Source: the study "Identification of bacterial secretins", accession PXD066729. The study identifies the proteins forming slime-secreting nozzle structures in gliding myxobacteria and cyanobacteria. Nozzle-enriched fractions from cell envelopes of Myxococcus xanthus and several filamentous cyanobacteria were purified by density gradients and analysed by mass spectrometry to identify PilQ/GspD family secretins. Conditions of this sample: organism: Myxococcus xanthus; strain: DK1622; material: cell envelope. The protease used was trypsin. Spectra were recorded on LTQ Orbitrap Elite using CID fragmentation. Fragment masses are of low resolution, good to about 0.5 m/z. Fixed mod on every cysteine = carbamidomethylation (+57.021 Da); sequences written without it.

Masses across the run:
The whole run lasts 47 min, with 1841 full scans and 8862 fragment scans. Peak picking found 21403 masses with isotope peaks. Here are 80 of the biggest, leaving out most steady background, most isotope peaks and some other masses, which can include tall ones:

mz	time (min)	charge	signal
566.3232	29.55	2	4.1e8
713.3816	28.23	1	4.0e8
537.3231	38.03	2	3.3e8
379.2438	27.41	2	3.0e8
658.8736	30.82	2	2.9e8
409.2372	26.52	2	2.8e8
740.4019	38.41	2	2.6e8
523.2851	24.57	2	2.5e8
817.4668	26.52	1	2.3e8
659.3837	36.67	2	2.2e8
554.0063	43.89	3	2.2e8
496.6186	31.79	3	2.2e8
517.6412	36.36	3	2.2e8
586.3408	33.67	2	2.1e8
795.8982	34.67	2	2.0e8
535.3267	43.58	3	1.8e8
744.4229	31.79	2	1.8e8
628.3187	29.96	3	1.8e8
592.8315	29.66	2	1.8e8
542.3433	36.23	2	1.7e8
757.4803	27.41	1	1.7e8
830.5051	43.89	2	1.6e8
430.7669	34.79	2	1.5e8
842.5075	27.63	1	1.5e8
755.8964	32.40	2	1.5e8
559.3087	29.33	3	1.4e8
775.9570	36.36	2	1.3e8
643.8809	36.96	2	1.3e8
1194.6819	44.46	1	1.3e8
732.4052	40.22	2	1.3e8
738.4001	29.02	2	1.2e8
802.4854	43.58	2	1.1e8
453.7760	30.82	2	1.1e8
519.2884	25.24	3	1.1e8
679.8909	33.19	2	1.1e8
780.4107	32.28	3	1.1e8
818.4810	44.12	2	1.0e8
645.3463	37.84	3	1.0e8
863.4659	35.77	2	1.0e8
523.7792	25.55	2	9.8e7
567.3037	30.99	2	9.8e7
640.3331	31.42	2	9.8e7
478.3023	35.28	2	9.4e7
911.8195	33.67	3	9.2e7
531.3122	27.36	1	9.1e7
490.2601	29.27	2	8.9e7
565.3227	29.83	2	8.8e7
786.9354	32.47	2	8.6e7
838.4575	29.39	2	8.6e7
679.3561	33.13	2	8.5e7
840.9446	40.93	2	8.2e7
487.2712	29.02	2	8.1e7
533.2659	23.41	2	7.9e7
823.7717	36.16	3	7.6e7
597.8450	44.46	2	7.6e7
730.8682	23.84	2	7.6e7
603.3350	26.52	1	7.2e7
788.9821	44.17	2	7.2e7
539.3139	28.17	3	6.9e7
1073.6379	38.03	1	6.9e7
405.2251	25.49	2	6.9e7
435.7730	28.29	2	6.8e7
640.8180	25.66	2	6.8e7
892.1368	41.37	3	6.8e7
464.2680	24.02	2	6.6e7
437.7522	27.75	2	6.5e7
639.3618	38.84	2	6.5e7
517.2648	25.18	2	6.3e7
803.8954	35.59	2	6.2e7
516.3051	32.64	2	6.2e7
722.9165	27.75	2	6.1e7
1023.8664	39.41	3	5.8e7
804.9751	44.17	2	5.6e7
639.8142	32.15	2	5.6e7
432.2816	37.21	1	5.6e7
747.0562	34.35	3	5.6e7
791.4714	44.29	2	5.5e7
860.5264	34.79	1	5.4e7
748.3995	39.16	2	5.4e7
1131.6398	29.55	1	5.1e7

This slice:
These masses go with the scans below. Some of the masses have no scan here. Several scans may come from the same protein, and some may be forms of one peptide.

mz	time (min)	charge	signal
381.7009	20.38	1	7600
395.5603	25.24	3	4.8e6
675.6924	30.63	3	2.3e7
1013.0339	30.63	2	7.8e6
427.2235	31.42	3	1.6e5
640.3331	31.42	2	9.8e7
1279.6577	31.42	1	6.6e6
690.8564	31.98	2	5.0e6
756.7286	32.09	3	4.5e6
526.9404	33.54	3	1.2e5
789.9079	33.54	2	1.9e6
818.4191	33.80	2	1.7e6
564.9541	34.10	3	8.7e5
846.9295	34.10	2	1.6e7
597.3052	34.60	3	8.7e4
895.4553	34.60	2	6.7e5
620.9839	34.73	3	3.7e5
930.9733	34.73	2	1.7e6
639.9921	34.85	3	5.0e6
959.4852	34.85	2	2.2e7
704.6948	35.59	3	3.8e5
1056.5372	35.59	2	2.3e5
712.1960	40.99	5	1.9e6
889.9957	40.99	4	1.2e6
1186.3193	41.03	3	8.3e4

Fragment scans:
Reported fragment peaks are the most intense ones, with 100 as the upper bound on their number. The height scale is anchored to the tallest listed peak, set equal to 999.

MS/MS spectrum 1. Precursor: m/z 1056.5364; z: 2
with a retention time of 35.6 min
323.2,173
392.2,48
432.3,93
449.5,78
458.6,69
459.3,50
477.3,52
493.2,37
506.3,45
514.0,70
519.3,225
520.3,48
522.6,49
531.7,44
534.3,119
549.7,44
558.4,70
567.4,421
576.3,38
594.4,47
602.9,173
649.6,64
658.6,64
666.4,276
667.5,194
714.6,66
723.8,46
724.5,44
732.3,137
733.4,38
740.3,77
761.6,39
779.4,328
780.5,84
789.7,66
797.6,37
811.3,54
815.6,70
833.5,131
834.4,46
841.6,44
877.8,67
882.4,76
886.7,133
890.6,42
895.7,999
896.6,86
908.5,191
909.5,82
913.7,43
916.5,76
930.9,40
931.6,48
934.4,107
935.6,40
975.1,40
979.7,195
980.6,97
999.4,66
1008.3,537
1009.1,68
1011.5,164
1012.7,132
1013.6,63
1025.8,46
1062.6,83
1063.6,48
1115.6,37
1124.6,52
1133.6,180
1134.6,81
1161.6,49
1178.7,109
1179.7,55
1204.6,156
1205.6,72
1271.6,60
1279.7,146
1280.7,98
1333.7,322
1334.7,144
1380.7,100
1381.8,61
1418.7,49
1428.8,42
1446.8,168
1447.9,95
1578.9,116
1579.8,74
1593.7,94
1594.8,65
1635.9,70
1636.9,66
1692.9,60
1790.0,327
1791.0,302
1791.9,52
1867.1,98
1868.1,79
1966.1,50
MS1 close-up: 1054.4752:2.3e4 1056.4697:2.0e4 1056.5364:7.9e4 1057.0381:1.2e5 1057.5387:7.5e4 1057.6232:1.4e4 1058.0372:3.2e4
Best match: PPGAPGGPTTTQAAELFSGEVK 0.99
Source protein: General secretion pathway protein D (gspD, Q1D9E0, Myxococcus xanthus)
Explained peaks:
432.3	y4+
519.3	y5+ +S
666.4	y6+ +F
779.4	y7+ +L
908.5	y8+ +E
979.7	y9+ +A
1178.7	y11+ +QA
1279.7	y12+ +T
1380.7	y13+ +T
1578.9	y15+ +PT
1635.9	y16+ +G
1692.9	y17+ +G
1790.0	y18+ +P
895.7	y18++
1008.3	y21++ +PGA
323.2	b4+
477.3	b6+ +PG
534.3	b7+ +G
732.3	b9+ +PT
833.5	b10+ +T
934.4	b11+ +T
1062.6	b12+ +Q
1133.6	b13+ +A
1204.6	b14+ +A
1333.7	b15+ +E
1446.8	b16+ +L
1593.7	b17+ +F
1966.1	b21+
761.6	y7-H2O+
890.6	y8-H2O+
1161.6	y11-NH3+
886.7	y18-H2O++
459.3	b6-H2O+
815.6	b10-H2O+
916.5	b11-H2O+
1115.6	b13-H2O+
1428.8	b16-H2O+
392.2	a5+
506.3	a7+
520.3	y5+ isotope
733.4	b9+ isotope
780.5	y7+ isotope
834.4	b10+ isotope
909.5	y8+ isotope
935.6	b11+ isotope
980.6	y9+ isotope
1063.6	b12+ isotope
1134.6	b13+ isotope
1179.7	y11+ isotope
1205.6	b14+ isotope
1280.7	y12+ isotope
1334.7	b15+ isotope
1381.8	y13+ isotope
1447.9	b16+ isotope
1579.8	y15+ isotope
1594.8	b17+ isotope
1636.9	y16+ isotope
1791.0	y18+ isotope

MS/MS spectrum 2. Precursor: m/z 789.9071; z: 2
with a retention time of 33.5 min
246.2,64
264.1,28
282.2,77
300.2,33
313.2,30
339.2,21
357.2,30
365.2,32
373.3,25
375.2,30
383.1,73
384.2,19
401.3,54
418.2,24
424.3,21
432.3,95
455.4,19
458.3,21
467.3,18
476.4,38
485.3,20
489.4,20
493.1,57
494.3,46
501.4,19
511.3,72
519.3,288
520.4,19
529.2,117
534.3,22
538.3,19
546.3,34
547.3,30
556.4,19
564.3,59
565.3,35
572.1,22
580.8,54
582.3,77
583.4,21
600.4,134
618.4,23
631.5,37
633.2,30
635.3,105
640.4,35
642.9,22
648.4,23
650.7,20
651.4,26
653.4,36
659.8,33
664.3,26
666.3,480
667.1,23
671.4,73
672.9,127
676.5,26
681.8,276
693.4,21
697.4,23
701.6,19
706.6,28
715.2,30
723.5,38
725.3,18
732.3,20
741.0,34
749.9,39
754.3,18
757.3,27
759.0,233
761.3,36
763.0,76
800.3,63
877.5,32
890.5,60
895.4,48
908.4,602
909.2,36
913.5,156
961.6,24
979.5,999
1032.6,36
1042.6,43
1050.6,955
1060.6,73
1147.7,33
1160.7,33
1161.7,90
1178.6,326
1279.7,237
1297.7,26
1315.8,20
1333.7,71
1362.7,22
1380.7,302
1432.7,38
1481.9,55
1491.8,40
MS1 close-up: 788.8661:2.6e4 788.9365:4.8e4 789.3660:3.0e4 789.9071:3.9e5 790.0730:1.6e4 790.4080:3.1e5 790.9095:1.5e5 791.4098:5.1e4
Relative to scan 1, this peptide measures about 533.26 Da lighter. Shared peaks include scan 1's y4+, y5+, y6+, y8+, y9+, y11+, y12+ and y13+. Shifted by that mass: scan 1's b10+ to 300.2 (b3+ here), b11+ to 401.3 (b4+ here), b12+ to 529.2 (b5+ here), b13+ to 600.4 (b6+ here), b14+ to 671.4 (b7+ here).
Best match: PTTTQAAELFSGEVK 0.99
Source protein: General secretion pathway protein D (gspD, Q1D9E0, Myxococcus xanthus)
Explained peaks:
246.2	y2+ +VK
375.2	y3+ +E
432.3	y4+ +G
519.3	y5+ +S
666.3	y6+ +F
908.4	y8+ +EL
979.5	y9+ +A
1050.6	y10+ +A
1178.6	y11+ +Q
1279.7	y12+ +T
1380.7	y13+ +T
300.2	b3+ +PTT
401.3	b4+ +T
529.2	b5+ +Q
600.4	b6+ +A
671.4	b7+ +A
913.5	b9+ +EL
1060.6	b10+ +F
1147.7	b11+ +S
1333.7	b13+ +GE
1432.7	b14+ +V
357.2	y3-H2O+
648.4	y6-H2O+
890.5	y8-H2O+
961.6	y9-H2O+
1160.7	y11-H2O+
1161.7	y11-NH3+
1362.7	y13-H2O+
681.8	y13-H2O++
282.2	b3-H2O+
383.1	b4-H2O+
511.3	b5-H2O+
582.3	b6-H2O+
653.4	b7-H2O+
895.4	b9-H2O+
1042.6	b10-H2O+
373.3	a4+
520.4	y5+ isotope

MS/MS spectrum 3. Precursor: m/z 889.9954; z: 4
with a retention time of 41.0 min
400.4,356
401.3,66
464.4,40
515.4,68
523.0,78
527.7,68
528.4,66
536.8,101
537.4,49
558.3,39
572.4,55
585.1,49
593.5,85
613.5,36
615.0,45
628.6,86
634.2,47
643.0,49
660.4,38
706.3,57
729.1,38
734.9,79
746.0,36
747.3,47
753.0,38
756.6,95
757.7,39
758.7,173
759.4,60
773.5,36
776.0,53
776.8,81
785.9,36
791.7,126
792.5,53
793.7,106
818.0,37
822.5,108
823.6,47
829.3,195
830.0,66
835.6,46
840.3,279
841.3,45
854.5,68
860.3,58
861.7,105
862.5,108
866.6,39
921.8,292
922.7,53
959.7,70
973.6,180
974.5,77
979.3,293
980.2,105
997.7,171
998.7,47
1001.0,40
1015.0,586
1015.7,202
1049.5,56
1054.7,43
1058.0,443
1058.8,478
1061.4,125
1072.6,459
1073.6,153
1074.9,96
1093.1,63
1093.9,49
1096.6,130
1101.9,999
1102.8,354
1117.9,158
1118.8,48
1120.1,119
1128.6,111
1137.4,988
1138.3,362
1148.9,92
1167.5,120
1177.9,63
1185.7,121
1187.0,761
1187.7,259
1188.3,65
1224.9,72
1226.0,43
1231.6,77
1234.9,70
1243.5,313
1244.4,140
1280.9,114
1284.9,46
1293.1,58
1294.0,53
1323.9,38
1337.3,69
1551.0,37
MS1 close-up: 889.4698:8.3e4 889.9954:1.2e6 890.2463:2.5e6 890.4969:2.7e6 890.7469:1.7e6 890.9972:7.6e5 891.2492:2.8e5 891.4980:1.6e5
Best match: ISADKGSNSLVIVASSADYKNIVQVIQQLDKPR 0.99
Source protein: General secretion pathway protein D (gspD, Q1D9E0, Myxococcus xanthus)
Explained peaks:
400.4	y3+ +KPR
628.6	y5+ +LD
997.7	y8+ +IQQ
1096.6	y9+ +V
1224.9	y10+ +Q
1323.9	y11+ +V
1551.0	y13+ +NI
840.3	y14++ +K
921.8	y15++ +Y
979.3	y16++ +D
1101.9	y19++ +SSA
1137.4	y20++ +A
758.7	y20+++
1187.0	y21++ +V
791.7	y21+++
1243.5	y22++ +I
829.3	y22+++
862.5	y23+++ +V
1148.9	y32+++
572.4	b6+
773.5	b8+ +SN
973.6	b10+ +SL
1072.6	b11+ +V
536.8	b11++
1185.7	b12+ +I
593.5	b12++
1284.9	b13+ +V
1061.4	b21++
1117.9	b22++ +I
1167.5	b23++ +V
1280.9	b25++ +QV
1337.3	b26++ +I
866.6	y7-H2O+
756.6	y6+ or b16-H2O++
1058.0	y29+++ or y18++
401.3	y3+ isotope
974.5	b10+ isotope
998.7	y8+ isotope
1073.6	b11+ isotope
1226.0	y10+ isotope

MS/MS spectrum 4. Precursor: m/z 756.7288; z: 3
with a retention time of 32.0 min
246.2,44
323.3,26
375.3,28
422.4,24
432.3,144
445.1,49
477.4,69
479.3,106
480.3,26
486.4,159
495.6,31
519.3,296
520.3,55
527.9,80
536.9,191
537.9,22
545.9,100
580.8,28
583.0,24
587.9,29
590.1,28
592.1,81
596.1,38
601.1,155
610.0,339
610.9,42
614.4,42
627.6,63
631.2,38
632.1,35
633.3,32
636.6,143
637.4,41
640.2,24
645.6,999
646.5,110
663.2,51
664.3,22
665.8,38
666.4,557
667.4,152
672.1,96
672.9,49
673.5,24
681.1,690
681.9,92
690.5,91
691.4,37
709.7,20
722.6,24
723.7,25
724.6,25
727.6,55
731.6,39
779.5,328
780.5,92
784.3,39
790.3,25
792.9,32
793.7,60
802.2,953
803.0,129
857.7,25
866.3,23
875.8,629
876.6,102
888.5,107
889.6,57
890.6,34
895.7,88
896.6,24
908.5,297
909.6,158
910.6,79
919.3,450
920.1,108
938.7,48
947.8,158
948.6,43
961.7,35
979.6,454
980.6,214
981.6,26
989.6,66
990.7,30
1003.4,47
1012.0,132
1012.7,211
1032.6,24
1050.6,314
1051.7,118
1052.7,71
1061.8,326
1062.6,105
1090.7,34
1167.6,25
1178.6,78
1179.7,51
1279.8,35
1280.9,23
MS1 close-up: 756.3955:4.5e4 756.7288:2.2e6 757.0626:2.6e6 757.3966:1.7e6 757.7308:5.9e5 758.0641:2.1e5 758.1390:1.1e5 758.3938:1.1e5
Against scan 1, this peptide measures about 156.11 Da heavier. Shared peaks include scan 1's y5+, y6+, y7+, y8+, y9+, y11+, y12+ and y18++. Moved by the same mass: that scan's b4+ to 479.3 (b5+ here), b7+ to 690.5 (b8+ here), b9+ to 888.5 (b10+ here), b10+ to 989.6 (b11+ here), b11+ to 1090.7 (b12+ here).
Best match: RPPGAPGGPTTTQAAELFSGEVK 0.99
Source protein: General secretion pathway protein D (gspD, Q1D9E0, Myxococcus xanthus)
Explained peaks:
246.2	y2+ +VK
375.3	y3+ +E
432.3	y4+ +G
519.3	y5+ +S
666.4	y6+ +F
779.5	y7+ +L
908.5	y8+ +E
979.6	y9+ +A
1050.6	y10+ +A
1178.6	y11+ +Q
1279.8	y12+ +T
895.7	y18++
479.3	b5+
690.5	b8+ +PGG
888.5	b10+ +PT
989.6	b11+ +T
1090.7	b12+ +T
545.9	b12++
610.0	b13++ +Q
645.6	b14++ +A
681.1	b15++ +A
802.2	b17++ +EL
875.8	b18++ +F
919.3	b19++ +S
947.8	b20++ +G
1012.0	b21++ +E
1061.8	b22++ +V
486.4	b11-H2O++
536.9	b12-H2O++
601.1	b13-H2O++
672.1	b15-H2O++
323.3	a3+
480.3	b5+ isotope
520.3	y5+ isotope
667.4	y6+ isotope
691.4	b8+ isotope
780.5	y7+ isotope
889.6	b10+ isotope
909.6	y8+ isotope
980.6	y9+ isotope
990.7	b11+ isotope
1051.7	y10+ isotope
1179.7	y11+ isotope
1280.9	y12+ isotope

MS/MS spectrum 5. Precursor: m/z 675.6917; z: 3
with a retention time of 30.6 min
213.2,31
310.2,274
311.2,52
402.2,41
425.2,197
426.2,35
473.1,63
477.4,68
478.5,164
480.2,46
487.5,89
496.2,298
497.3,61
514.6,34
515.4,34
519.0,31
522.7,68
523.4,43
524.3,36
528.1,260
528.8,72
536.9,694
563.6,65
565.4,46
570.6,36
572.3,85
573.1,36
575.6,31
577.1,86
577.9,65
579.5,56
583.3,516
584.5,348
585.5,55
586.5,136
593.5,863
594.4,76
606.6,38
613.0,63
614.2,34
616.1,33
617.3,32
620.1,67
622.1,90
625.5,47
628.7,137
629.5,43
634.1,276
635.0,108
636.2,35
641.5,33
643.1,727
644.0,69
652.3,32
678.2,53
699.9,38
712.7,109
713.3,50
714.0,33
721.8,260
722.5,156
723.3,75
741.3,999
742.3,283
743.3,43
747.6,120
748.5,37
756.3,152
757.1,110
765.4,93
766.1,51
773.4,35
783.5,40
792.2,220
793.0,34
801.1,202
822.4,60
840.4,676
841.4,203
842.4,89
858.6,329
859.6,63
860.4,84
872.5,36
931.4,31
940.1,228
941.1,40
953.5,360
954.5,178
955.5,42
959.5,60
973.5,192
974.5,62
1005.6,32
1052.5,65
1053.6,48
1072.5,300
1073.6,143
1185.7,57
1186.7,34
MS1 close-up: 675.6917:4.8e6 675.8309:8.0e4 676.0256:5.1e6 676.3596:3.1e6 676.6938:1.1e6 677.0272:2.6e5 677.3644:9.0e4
Relative to scan 3, this peptide measures about 1531.90 Da lighter. Recurring here: that scan's b6+, b8+, b10+, b11+, b11++, b12+ and b12++.
Best match: ISADKGSNSLVIVASSADYK 0.99
Source protein: General secretion pathway protein D (gspD, Q1D9E0, Myxococcus xanthus)
Explained peaks:
310.2	y2+ +YK
425.2	y3+ +D
496.2	y4+ +A
583.3	y5+ +S
741.3	y7+ +AS
840.4	y8+ +V
953.5	y9+ +I
1052.5	y10+ +V
572.3	b6+
773.4	b8+ +SN
860.4	b9+ +S
973.5	b10+ +L
487.5	b10++
1072.5	b11+ +V
536.9	b11++
1185.7	b12+ +I
593.5	b12++
643.1	b13++ +V
721.8	b15++ +AS
765.4	b16++ +S
801.1	b17++ +A
858.6	b18++ +D
940.1	b19++ +Y
652.3	y6-H2O+
822.4	y8-H2O+
478.5	b10-H2O++
792.2	b17-H2O++
426.2	y3+ isotope
573.1	b6+ isotope
742.3	y7+ isotope
841.4	y8+ isotope
954.5	y9+ isotope
974.5	b10+ isotope
1053.6	y10+ isotope
1073.6	b11+ isotope
1186.7	b12+ isotope

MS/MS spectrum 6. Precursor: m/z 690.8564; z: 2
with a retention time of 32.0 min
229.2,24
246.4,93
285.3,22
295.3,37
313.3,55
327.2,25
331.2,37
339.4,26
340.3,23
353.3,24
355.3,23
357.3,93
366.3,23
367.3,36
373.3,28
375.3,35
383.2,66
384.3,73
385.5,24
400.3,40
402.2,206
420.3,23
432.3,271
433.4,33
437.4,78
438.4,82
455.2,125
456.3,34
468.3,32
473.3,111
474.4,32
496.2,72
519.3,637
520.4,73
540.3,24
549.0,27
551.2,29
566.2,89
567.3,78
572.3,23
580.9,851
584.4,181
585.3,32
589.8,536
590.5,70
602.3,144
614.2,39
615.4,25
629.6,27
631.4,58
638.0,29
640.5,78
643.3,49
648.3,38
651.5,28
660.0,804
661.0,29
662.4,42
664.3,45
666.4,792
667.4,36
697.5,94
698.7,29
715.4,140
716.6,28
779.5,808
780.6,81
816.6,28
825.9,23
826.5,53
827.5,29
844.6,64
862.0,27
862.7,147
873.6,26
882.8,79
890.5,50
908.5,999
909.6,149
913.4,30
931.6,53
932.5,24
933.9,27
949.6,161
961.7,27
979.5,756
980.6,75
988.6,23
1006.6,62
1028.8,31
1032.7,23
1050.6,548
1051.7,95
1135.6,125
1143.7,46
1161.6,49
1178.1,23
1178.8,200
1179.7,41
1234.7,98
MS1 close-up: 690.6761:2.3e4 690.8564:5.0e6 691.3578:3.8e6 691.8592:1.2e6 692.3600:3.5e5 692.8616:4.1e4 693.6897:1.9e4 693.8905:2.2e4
Against scan 2, this peptide measures about 198.10 Da lighter. The peaks in common include that scan's y3+, y4+, y5+, y6+, y8+, y9+, y10+ and y11+. Shifted by that mass: that scan's b5+ to 331.2 (b3+ here), b6+ to 402.2 (b4+ here), b7+ to 473.3 (b5+ here), b9+ to 715.4 (b7+ here), b11+ to 949.6 (b9+ here).
Best match: TTQAAELFSGEVK 0.99
Source protein: General secretion pathway protein D (gspD, Q1D9E0, Myxococcus xanthus)
Explained peaks:
246.4	y2+ +VK
375.3	y3+ +E
432.3	y4+ +G
519.3	y5+ +S
666.4	y6+ +F
779.5	y7+ +L
908.5	y8+ +E
979.5	y9+ +A
1050.6	y10+ +A
1178.8	y11+ +Q
589.8	y11++
331.2	b3+ +TTQ
402.2	b4+ +A
473.3	b5+ +A
602.3	b6+ +E
715.4	b7+ +L
949.6	b9+ +FS
1006.6	b10+ +G
1135.6	b11+ +E
1234.7	b12+ +V
229.2	y2-NH3+
357.3	y3-H2O+
890.5	y8-H2O+
1032.7	y10-H2O+
580.9	y11-H2O++
313.3	b3-H2O+
384.3	b4-H2O+
455.2	b5-H2O+
584.4	b6-H2O+
697.5	b7-H2O+
931.6	b9-H2O+
988.6	b10-H2O+
385.5	b4-H2O+ isotope
433.4	y4+ isotope
474.4	b5+ isotope
520.4	y5+ isotope
667.4	y6+ isotope
716.6	b7+ isotope
780.6	y7+ isotope
909.6	y8+ isotope
980.6	y9+ isotope
1051.7	y10+ isotope
1179.7	y11+ isotope

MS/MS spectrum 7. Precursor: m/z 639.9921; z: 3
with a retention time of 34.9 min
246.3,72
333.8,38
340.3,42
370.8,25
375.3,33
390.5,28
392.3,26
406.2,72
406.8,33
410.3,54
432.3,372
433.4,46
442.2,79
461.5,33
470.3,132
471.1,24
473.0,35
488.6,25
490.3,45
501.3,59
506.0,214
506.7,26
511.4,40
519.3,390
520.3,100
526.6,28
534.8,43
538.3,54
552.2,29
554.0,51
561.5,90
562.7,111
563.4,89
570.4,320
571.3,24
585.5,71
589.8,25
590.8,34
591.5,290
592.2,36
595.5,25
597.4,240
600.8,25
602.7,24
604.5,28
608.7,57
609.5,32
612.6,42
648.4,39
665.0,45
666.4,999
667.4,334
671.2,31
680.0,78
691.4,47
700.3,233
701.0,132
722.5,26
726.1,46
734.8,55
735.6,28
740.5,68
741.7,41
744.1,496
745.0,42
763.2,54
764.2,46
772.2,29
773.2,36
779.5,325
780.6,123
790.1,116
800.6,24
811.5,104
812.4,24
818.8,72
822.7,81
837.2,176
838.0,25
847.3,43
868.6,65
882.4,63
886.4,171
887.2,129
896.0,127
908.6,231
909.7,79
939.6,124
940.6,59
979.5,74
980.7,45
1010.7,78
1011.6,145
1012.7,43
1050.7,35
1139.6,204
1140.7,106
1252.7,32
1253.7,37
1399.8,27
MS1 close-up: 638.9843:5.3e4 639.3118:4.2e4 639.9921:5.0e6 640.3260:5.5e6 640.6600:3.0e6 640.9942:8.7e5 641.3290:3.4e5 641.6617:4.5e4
Compared with scan 1, this peptide measures about 194.10 Da lighter. The peaks in common include that scan's y4+, y5+, y6+, y7+, y8+ and y9+. Shifted by that mass: scan 1's b7+ to 340.3 (b5+ here), b9+ to 538.3 (b7+ here), b11+ to 740.5 (b9+ here), b12+ to 868.6 (b10+ here), b13+ to 939.6 (b11+ here).
Best match: GAPGGPTTTQAAELFSGEVK 0.99
Source protein: General secretion pathway protein D (gspD, Q1D9E0, Myxococcus xanthus)
Explained peaks:
246.3	y2+ +VK
375.3	y3+ +E
432.3	y4+ +G
519.3	y5+ +S
666.4	y6+ +F
779.5	y7+ +L
908.6	y8+ +E
979.5	y9+ +A
1050.7	y10+ +A
790.1	y15++
340.3	b5+
538.3	b7+ +PT
740.5	b9+ +TT
868.6	b10+ +Q
939.6	b11+ +A
470.3	b11++
1010.7	b12+ +A
506.0	b12++
1139.6	b13+ +E
570.4	b13++
1252.7	b14+ +L
1399.8	b15+ +F
700.3	b15++
744.1	b16++ +S
837.2	b18++ +GE
501.3	y5-H2O+
561.5	b13-H2O++
886.4	b19++ or y18-H2O++
433.4	y4+ isotope
667.4	y6+ isotope
780.6	y7+ isotope
909.7	y8+ isotope
940.6	b11+ isotope
980.7	y9+ isotope
1140.7	b13+ isotope

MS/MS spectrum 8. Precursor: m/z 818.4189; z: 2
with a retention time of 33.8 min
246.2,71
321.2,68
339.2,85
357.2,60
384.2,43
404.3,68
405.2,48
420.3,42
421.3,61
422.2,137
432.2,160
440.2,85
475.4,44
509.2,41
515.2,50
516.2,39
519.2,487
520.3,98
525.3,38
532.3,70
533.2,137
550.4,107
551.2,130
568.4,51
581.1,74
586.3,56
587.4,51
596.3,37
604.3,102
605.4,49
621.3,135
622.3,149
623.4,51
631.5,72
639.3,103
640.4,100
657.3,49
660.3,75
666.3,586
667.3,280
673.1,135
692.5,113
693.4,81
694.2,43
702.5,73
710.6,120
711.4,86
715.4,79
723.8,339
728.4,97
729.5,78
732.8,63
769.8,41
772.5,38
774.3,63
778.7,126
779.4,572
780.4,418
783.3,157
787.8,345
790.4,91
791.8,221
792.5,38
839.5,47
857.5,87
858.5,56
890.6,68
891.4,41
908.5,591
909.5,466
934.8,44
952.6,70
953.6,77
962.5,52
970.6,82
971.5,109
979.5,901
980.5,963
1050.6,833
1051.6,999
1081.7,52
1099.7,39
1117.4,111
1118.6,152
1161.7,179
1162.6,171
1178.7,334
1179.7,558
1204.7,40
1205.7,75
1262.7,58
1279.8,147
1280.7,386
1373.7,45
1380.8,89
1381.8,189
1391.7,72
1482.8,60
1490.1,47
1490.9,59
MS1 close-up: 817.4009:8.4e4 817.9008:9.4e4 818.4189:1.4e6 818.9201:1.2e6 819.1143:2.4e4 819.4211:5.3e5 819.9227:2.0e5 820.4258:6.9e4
Relative to scan 2, this peptide measures about 57.02 Da heavier. Shared peaks include that scan's y5+, y6+, y8+, y9+, y10+, y11+, y12+ and y13+. Shifted by that mass: that scan's b5+ to 586.3 (b6+ here), b6+ to 657.3 (b7+ here), b7+ to 728.4 (b8+ here), b9+ to 970.6 (b10+ here), b11+ to 1204.7 (b12+ here).
Best match: GPTTTQAAELFSGEVK 0.99
Source protein: General secretion pathway protein D (gspD, Q1D9E0, Myxococcus xanthus)
Explained peaks:
246.2	y2+ +VK
432.2	y4+ +GE
519.2	y5+ +S
666.3	y6+ +F
779.4	y7+ +L
908.5	y8+ +E
979.5	y9+ +A
1050.6	y10+ +A
1178.7	y11+ +Q
1279.8	y12+ +T
1380.8	y13+ +T
586.3	b6+
657.3	b7+ +A
728.4	b8+ +A
857.5	b9+ +E
970.6	b10+ +L
1204.7	b12+ +FS
890.6	y8-H2O+
962.5	y9-NH3+
1262.7	y12-NH3+
339.2	b4-H2O+
440.2	b5-H2O+
568.4	b6-H2O+
639.3	b7-H2O+
839.5	b9-H2O+
952.6	b10-H2O+
1099.7	b11-H2O+
1373.7	b14-NH3+
520.3	y5+ isotope
667.3	y6+ isotope
858.5	b9+ isotope
891.4	y8-H2O+ isotope

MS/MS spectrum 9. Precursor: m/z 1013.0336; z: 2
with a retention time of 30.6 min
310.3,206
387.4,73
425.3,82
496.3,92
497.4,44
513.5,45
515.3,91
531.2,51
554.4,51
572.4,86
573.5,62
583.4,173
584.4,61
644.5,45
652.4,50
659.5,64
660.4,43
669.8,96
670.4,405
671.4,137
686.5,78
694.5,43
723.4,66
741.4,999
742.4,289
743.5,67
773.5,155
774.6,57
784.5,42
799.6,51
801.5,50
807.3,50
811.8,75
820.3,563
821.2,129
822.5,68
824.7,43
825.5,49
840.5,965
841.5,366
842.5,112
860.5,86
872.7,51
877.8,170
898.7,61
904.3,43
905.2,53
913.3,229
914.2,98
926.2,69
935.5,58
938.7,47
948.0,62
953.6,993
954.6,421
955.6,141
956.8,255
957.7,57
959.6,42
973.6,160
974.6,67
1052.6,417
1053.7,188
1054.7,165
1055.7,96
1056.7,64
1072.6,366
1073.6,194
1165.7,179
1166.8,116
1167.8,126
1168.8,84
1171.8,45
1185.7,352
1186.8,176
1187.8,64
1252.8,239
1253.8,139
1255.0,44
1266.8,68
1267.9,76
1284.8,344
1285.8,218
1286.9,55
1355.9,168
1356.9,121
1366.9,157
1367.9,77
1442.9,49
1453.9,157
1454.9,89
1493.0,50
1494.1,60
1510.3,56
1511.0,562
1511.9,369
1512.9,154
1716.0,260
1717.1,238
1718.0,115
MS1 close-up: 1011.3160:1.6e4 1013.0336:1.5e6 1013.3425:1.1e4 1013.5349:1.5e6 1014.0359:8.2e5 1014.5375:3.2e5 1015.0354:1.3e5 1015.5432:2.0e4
The same neutral mass as scan 5, at another charge and at about the same time. The peaks in common include that scan's y2+, y3+, y4+, y5+, y7+, y8+, y9+ and y10+.
Best match: ISADKGSNSLVIVASSADYK 0.99
Source protein: General secretion pathway protein D (gspD, Q1D9E0, Myxococcus xanthus)
Explained peaks:
310.3	y2+ +YK
425.3	y3+ +D
496.3	y4+ +A
583.4	y5+ +S
670.4	y6+ +S
741.4	y7+ +A
840.5	y8+ +V
953.6	y9+ +I
1052.6	y10+ +V
1165.7	y11+ +L
1252.8	y12+ +S
1366.9	y13+ +N
1453.9	y14+ +S
1511.0	y15+ +G
820.3	y16++ +K
877.8	y17++ +D
913.3	y18++ +A
956.8	y19++ +S
387.4	b4+
515.3	b5+ +K
572.4	b6+ +G
659.5	b7+ +S
773.5	b8+ +N
860.5	b9+ +S
973.6	b10+ +L
1072.6	b11+ +V
1185.7	b12+ +I
1284.8	b13+ +V
1355.9	b14+ +A
1442.9	b15+ +S
1716.0	b18+ +SAD
652.4	y6-H2O+
723.4	y7-H2O+
822.5	y8-H2O+
935.5	y9-H2O+
1493.0	y15-H2O+
554.4	b6-H2O+
1167.8	b12-H2O+
1266.8	b13-H2O+
1267.9	b13-NH3+
584.4	y5+ isotope
671.4	y6+ isotope
742.4	y7+ isotope
774.6	b8+ isotope
841.5	y8+ isotope
954.6	y9+ isotope
974.6	b10+ isotope
1053.7	y10+ isotope
1073.6	b11+ isotope
1166.8	y11+ isotope
1168.8	b12-H2O+ isotope
1186.8	b12+ isotope
1253.8	y12+ isotope
1285.8	b13+ isotope
1356.9	b14+ isotope
1367.9	y13+ isotope
1454.9	y14+ isotope
1511.9	y15+ isotope
1717.1	b18+ isotope

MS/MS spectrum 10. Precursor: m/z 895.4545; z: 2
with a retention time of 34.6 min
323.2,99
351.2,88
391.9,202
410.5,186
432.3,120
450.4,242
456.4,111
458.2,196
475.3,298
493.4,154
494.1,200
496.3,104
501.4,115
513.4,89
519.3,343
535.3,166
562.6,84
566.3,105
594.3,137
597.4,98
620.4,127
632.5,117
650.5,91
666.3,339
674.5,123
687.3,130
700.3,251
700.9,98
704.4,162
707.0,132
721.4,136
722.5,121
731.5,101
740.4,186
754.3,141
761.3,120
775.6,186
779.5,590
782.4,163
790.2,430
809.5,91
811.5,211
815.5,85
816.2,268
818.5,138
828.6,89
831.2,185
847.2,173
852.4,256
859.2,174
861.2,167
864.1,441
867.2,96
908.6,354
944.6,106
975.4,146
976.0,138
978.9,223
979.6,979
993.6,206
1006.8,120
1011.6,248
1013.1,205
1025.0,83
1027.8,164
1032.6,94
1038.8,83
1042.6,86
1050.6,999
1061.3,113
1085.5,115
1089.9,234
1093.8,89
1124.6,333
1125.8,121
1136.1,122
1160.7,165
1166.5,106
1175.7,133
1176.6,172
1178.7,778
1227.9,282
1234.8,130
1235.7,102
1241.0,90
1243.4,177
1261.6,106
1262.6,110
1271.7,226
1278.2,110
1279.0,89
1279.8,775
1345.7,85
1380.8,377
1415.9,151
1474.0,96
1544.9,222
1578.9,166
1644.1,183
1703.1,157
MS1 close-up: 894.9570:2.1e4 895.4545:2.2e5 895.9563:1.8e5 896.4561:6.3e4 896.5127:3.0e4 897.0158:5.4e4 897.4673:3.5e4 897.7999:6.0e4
Relative to scan 7, this peptide measures about 128.06 Da lighter. Recurring here: scan 7's y4+, y5+, y6+, y7+, y8+, y9+, y10+ and y15++. Moved by the same mass: that scan's b10+ to 740.4 (b8+ here), b11+ to 811.5 (b9+ here), b13+ to 1011.6 (b11+ here), b14+ to 1124.6 (b12+ here), b15+ to 1271.7 (b13+ here).
Best match: PGGPTTTQAAELFSGEVK 0.99
Source protein: General secretion pathway protein D (gspD, Q1D9E0, Myxococcus xanthus)
Explained peaks:
432.3	y4+
519.3	y5+ +S
666.3	y6+ +F
779.5	y7+ +L
908.6	y8+ +E
979.6	y9+ +A
1050.6	y10+ +A
1178.7	y11+ +Q
1279.8	y12+ +T
1380.8	y13+ +T
1578.9	y15+ +PT
790.2	y15++
818.5	y16++ +G
847.2	y17++ +G
740.4	b8+
811.5	b9+ +A
1011.6	b11+ +AE
1124.6	b12+ +L
1271.7	b13+ +F
1415.9	b15+ +SG
1544.9	b16+ +E
501.4	y5-H2O+
1032.6	y10-H2O+
1160.7	y11-H2O+
493.4	b6-H2O+
594.3	b7-H2O+
993.6	b11-H2O+

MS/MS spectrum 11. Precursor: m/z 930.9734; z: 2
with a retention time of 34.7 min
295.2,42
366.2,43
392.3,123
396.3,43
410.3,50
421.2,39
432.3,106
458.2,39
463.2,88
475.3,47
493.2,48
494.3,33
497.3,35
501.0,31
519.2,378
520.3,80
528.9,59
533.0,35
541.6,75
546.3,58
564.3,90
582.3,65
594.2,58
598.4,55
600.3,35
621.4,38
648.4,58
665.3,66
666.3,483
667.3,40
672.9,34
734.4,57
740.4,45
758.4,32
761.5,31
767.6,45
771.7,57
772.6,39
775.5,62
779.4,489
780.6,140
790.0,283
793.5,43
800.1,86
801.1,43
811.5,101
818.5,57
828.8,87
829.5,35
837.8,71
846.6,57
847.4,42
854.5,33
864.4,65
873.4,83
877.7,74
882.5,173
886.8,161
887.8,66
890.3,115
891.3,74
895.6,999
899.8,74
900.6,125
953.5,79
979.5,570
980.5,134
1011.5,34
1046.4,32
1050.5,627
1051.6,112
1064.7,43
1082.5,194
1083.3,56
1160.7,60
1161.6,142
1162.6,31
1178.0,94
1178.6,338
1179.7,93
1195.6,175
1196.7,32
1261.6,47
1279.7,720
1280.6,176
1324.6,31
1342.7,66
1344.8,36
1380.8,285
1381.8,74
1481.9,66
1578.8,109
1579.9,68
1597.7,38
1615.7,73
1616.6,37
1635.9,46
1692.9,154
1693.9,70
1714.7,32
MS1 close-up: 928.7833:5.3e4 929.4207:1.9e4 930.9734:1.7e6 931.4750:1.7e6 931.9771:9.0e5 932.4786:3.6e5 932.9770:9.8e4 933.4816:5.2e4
Compared with scan 7, the neutral mass is about 57.02 Da lighter. The peaks in common include that scan's y4+, y5+, y6+, y7+, y9+, y10+ and y15++. Shifted by that mass: that scan's b10+ to 811.5 (b9+ here), b11+ to 882.5 (b10+ here), b12+ to 953.5 (b11+ here), b13+ to 1082.5 (b12+ here), b14+ to 1195.6 (b13+ here).
Best match: APGGPTTTQAAELFSGEVK 0.99
Source protein: General secretion pathway protein D (gspD, Q1D9E0, Myxococcus xanthus)
Explained peaks:
432.3	y4+
519.2	y5+ +S
666.3	y6+ +F
779.4	y7+ +L
979.5	y9+ +AE
1050.5	y10+ +A
1178.6	y11+ +Q
1279.7	y12+ +T
1380.8	y13+ +T
1578.8	y15+ +PT
790.0	y15++
1635.9	y16+ +G
818.5	y16++
1692.9	y17+ +G
895.6	y18++ +P
582.3	b7+
811.5	b9+ +TQ
882.5	b10+ +A
953.5	b11+ +A
1082.5	b12+ +E
1195.6	b13+ +L
1342.7	b14+ +F
1615.7	b17+ +SGE
1714.7	b18+ +V
648.4	y6-H2O+
761.5	y7-H2O+
1161.6	y11-NH3+
1261.6	y12-H2O+
463.2	b6-H2O+
564.3	b7-H2O+
665.3	b8-H2O+
864.4	b10-H2O+
1324.6	b14-H2O+
1597.7	b17-H2O+
520.3	y5+ isotope
667.3	y6+ isotope
780.6	y7+ isotope
980.5	y9+ isotope
1051.6	y10+ isotope
1083.3	b12+ isotope
1162.6	y11-NH3+ isotope
1179.7	y11+ isotope
1196.7	b13+ isotope
1280.6	y12+ isotope
1381.8	y13+ isotope
1579.9	y15+ isotope
1616.6	b17+ isotope
1693.9	y17+ isotope

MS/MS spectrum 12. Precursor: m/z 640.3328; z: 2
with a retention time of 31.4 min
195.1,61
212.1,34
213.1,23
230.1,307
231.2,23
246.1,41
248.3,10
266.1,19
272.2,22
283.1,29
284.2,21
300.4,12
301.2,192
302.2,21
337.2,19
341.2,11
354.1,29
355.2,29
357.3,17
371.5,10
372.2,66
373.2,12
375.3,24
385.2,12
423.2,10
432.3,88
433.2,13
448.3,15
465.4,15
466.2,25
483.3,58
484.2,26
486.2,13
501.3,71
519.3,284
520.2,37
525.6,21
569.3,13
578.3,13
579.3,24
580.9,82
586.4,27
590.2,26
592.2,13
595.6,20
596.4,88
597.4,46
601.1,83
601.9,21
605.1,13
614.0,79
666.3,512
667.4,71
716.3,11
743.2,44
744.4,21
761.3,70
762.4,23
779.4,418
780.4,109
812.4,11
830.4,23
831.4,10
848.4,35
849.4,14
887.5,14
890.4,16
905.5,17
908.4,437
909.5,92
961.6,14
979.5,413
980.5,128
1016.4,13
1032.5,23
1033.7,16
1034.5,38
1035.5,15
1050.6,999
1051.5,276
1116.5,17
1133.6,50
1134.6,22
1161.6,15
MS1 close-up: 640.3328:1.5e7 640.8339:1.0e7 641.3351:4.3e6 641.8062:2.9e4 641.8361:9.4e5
Relative to scan 6, the neutral mass is about 101.05 Da lighter. Recurring here: scan 6's y3+, y4+, y5+, y6+, y7+, y8+, y9+ and y10+. Moved by the same mass: that scan's b3+ to 230.1 (b2+ here), b4+ to 301.2 (b3+ here), b5+ to 372.2 (b4+ here), b9+ to 848.4 (b8+ here), b11+ to 1034.5 (b10+ here).
Best match: TQAAELFSGEVK 0.99
Source protein: General secretion pathway protein D (gspD, Q1D9E0, Myxococcus xanthus)
Explained peaks:
246.1	y2+ +VK
375.3	y3+ +E
432.3	y4+ +G
519.3	y5+ +S
666.3	y6+ +F
779.4	y7+ +L
908.4	y8+ +E
979.5	y9+ +A
1050.6	y10+ +A
230.1	b2+ +TQ
301.2	b3+ +A
372.2	b4+ +A
761.3	b7+ +ELF
848.4	b8+ +S
1034.5	b10+ +GE
1133.6	b11+ +V
1032.5	y10-H2O+
580.9	y11-H2O++
212.1	b2-H2O+
283.1	b3-H2O+
354.1	b4-H2O+
355.2	b4-NH3+
483.3	b5-H2O+
596.4	b6-H2O+
830.4	b8-H2O+
586.4	a6+
373.2	b4+ isotope
433.2	y4+ isotope
520.2	y5+ isotope
667.4	y6+ isotope
780.4	y7+ isotope
849.4	b8+ isotope
909.5	y8+ isotope
980.5	y9+ isotope
1033.7	y10-H2O+ isotope
1035.5	b10+ isotope
1051.5	y10+ isotope
1134.6	b11+ isotope

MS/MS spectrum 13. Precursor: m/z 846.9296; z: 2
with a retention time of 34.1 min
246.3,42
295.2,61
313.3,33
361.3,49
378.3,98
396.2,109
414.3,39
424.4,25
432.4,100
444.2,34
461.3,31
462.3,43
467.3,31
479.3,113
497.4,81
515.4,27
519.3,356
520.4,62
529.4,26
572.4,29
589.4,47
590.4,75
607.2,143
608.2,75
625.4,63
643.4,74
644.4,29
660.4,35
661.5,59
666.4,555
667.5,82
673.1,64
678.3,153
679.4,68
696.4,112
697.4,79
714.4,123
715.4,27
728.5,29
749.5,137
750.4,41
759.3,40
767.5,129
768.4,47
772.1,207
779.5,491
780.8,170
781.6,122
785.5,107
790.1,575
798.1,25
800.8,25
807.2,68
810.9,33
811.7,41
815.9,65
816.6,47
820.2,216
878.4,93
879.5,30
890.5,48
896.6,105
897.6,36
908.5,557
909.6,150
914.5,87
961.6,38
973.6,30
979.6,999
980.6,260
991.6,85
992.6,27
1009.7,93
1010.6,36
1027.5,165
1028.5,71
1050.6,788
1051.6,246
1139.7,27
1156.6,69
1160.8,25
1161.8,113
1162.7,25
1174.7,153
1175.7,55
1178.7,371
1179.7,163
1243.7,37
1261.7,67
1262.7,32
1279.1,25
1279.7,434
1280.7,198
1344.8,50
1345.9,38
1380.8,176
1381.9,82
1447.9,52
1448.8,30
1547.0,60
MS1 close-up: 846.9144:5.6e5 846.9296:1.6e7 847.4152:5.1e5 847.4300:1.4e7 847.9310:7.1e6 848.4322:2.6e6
Against scan 8, the neutral mass is about 57.02 Da heavier. The peaks in common include scan 8's y6+, y7+, y8+, y9+, y10+, y11+, y12+ and y13+. Shifted by that mass: that scan's b6+ to 643.4 (b7+ here), b7+ to 714.4 (b8+ here), b8+ to 785.5 (b9+ here), b9+ to 914.5 (b10+ here), b10+ to 1027.5 (b11+ here).
Best match: GGPTTTQAAELFSGEVK 0.99
Source protein: General secretion pathway protein D (gspD, Q1D9E0, Myxococcus xanthus)
Explained peaks:
246.3	y2+ +VK
432.4	y4+ +GE
519.3	y5+ +S
666.4	y6+ +F
779.5	y7+ +L
908.5	y8+ +E
979.6	y9+ +A
1050.6	y10+ +A
1178.7	y11+ +Q
1279.7	y12+ +T
1380.8	y13+ +T
790.1	y15++ +PT
313.3	b4+
515.4	b6+ +TT
643.4	b7+ +Q
714.4	b8+ +A
785.5	b9+ +A
914.5	b10+ +E
1027.5	b11+ +L
1174.7	b12+ +F
890.5	y8-H2O+
961.6	y9-H2O+
295.2	b4-H2O+
396.2	b5-H2O+
497.4	b6-H2O+
625.4	b7-H2O+
696.4	b8-H2O+
767.5	b9-H2O+
896.6	b10-H2O+
1156.6	b12-H2O+
1243.7	b13-H2O+
520.4	y5+ isotope
644.4	b7+ isotope
667.5	y6+ isotope
715.4	b8+ isotope
909.6	y8+ isotope
980.6	y9+ isotope
1028.5	b11+ isotope
1051.6	y10+ isotope
1175.7	b12+ isotope
1179.7	y11+ isotope
1280.7	y12+ isotope
1381.9	y13+ isotope

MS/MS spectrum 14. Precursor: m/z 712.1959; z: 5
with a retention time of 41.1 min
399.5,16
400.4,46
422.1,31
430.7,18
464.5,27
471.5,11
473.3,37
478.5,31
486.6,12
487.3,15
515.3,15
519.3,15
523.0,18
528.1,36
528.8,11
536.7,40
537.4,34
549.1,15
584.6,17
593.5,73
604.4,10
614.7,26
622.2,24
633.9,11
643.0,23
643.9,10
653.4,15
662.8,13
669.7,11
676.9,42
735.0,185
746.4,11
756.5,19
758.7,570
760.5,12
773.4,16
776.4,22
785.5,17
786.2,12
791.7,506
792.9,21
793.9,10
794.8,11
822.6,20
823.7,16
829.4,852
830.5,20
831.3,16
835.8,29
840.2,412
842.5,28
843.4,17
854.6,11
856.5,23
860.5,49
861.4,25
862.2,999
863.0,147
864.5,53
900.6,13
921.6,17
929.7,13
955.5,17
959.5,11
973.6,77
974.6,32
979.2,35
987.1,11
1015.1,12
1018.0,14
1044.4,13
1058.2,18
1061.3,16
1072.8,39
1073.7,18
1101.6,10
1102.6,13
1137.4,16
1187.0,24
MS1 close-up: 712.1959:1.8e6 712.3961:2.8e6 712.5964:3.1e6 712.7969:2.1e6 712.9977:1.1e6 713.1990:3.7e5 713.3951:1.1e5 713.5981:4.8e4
Same neutral mass as scan 3, in a different charge state and at about the same time. The peaks in common include that scan's y3+, y14++, y16++, y20+++, y21++, y21+++, y22+++ and y23+++.
Best match: ISADKGSNSLVIVASSADYKNIVQVIQQLDKPR 0.99
Source protein: General secretion pathway protein D (gspD, Q1D9E0, Myxococcus xanthus)
Explained peaks:
400.4	y3+ +KPR
840.2	y14++
979.2	y16++ +DY
735.0	y19+++ +SSA
758.7	y20+++ +A
1187.0	y21++ +V
791.7	y21+++
829.4	y22+++ +I
862.2	y23+++ +V
860.5	b9+
973.6	b10+ +L
1072.8	b11+ +V
593.5	b12++ +I
643.0	b13++ +V
842.5	b9-H2O+
843.4	b9-H2O+ isotope
861.4	b9+ isotope
974.6	b10+ isotope
1073.7	b11+ isotope

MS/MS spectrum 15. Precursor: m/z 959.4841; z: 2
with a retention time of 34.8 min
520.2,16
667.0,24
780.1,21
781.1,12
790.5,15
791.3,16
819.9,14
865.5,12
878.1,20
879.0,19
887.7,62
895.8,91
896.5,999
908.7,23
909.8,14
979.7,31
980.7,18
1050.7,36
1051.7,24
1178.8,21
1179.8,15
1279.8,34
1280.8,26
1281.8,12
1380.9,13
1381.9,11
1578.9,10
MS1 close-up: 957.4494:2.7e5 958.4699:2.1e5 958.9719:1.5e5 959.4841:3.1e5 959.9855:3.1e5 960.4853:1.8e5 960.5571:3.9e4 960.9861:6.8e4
The same neutral mass as scan 7, at another charge and at about the same time. Recurring here: scan 7's y8+, y9+ and y10+.
Best match: GAPGGPTTTQAAELFSGEVK 0.90
Source protein: General secretion pathway protein D (gspD, Q1D9E0, Myxococcus xanthus)
Explained peaks:
908.7	y8+
979.7	y9+ +A
1050.7	y10+ +A
1178.8	y11+ +Q
1279.8	y12+ +T
895.8	y18++
909.8	y8+ isotope
980.7	y9+ isotope
1051.7	y10+ isotope
1179.8	y11+ isotope
1280.8	y12+ isotope

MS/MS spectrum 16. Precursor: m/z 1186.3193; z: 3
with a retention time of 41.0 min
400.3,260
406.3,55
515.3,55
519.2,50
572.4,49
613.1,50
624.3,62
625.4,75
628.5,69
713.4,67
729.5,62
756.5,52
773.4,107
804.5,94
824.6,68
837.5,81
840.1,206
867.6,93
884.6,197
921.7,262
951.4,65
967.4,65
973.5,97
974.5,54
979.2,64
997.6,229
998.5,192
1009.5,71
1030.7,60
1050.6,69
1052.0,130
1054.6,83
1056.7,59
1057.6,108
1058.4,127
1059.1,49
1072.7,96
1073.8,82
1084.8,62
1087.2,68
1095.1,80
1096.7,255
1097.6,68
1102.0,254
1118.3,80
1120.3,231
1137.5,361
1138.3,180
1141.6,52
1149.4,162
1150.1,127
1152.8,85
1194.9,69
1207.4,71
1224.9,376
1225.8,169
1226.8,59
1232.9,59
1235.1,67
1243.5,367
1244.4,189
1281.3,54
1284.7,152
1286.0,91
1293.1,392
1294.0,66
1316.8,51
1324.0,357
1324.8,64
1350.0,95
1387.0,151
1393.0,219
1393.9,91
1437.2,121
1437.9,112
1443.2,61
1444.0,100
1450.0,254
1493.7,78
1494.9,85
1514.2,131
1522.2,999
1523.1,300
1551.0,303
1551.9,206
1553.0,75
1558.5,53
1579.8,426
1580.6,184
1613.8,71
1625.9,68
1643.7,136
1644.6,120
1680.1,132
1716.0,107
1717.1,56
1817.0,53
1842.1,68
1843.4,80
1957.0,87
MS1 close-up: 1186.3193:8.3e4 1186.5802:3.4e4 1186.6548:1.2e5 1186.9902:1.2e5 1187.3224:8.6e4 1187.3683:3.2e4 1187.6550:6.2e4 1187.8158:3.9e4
Same neutral mass as scan 14, at another charge and at about the same time. The peaks in common include that scan's b10+, b11+, y3+, y14++ and y16++.
Best match: ISADKGSNSLVIVASSADYKNIVQVIQQLDKPR 0.99
Source protein: General secretion pathway protein D (gspD, Q1D9E0, Myxococcus xanthus)
Explained peaks:
400.3	y3+ +KPR
628.5	y5+ +LD
756.5	y6+ +Q
884.6	y7+ +Q
997.6	y8+ +I
1096.7	y9+ +V
1224.9	y10+ +Q
613.1	y10++
1324.0	y11+ +V
1551.0	y13+ +NI
840.1	y14++ +K
1842.1	y15+ +Y
921.7	y15++
979.2	y16++ +D
1058.4	y18++ +SA
1102.0	y19++ +S
1137.5	y20++ +A
1243.5	y22++ +IV
1293.1	y23++ +V
1393.0	y25++ +SL
1450.0	y26++ +N
1493.7	y27++ +S
572.4	b6+
773.4	b8+ +SN
973.5	b10+ +SL
1072.7	b11+ +V
1716.0	b18+
1579.8	b30++
867.6	y7-NH3+
1054.6	b11-H2O+
1522.2	y28++ or b29++
1643.7	y30++ or b31++
974.5	b10+ isotope
1073.8	b11+ isotope
1097.6	y9+ isotope
1225.8	y10+ isotope
1324.8	y11+ isotope
1551.9	y13+ isotope
1717.1	b18+ isotope

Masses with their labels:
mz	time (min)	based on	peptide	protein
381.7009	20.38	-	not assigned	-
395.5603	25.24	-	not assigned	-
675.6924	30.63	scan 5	ISADKGSNSLVIVASSADYK	gspD
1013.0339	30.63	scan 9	ISADKGSNSLVIVASSADYK	gspD
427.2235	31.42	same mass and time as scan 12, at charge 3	TQAAELFSGEVK	gspD
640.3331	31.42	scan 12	TQAAELFSGEVK	gspD
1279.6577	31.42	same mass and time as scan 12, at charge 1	TQAAELFSGEVK	gspD
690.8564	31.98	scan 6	TTQAAELFSGEVK	gspD
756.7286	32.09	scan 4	RPPGAPGGPTTTQAAELFSGEVK	gspD
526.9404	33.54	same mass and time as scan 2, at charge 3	PTTTQAAELFSGEVK	gspD
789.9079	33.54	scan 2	PTTTQAAELFSGEVK	gspD
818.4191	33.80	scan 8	GPTTTQAAELFSGEVK	gspD
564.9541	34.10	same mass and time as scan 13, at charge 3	GGPTTTQAAELFSGEVK	gspD
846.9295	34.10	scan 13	GGPTTTQAAELFSGEVK	gspD
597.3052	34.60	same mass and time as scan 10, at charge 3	PGGPTTTQAAELFSGEVK	gspD
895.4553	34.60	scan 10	PGGPTTTQAAELFSGEVK	gspD
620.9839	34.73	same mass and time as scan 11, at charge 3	APGGPTTTQAAELFSGEVK	gspD
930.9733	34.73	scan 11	APGGPTTTQAAELFSGEVK	gspD
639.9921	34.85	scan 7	GAPGGPTTTQAAELFSGEVK	gspD
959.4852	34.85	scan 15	GAPGGPTTTQAAELFSGEVK	gspD
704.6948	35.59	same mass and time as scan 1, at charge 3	PPGAPGGPTTTQAAELFSGEVK	gspD
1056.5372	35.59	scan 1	PPGAPGGPTTTQAAELFSGEVK	gspD
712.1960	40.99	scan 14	ISADKGSNSLVIVASSADYKNIVQVIQQLDKPR	gspD
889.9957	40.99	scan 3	ISADKGSNSLVIVASSADYKNIVQVIQQLDKPR	gspD
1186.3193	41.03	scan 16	ISADKGSNSLVIVASSADYKNIVQVIQQLDKPR	gspD

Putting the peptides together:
- Scans 1, 2, 3, 4, 5, 6, 7, 8, 9, 10, 11, 12, 13, 14, 15 and 16: 12 peptides of General secretion pathway protein D (gspD, Q1D9E0, Myxococcus xanthus). These scans cover residues 376-431 of its 863 residues.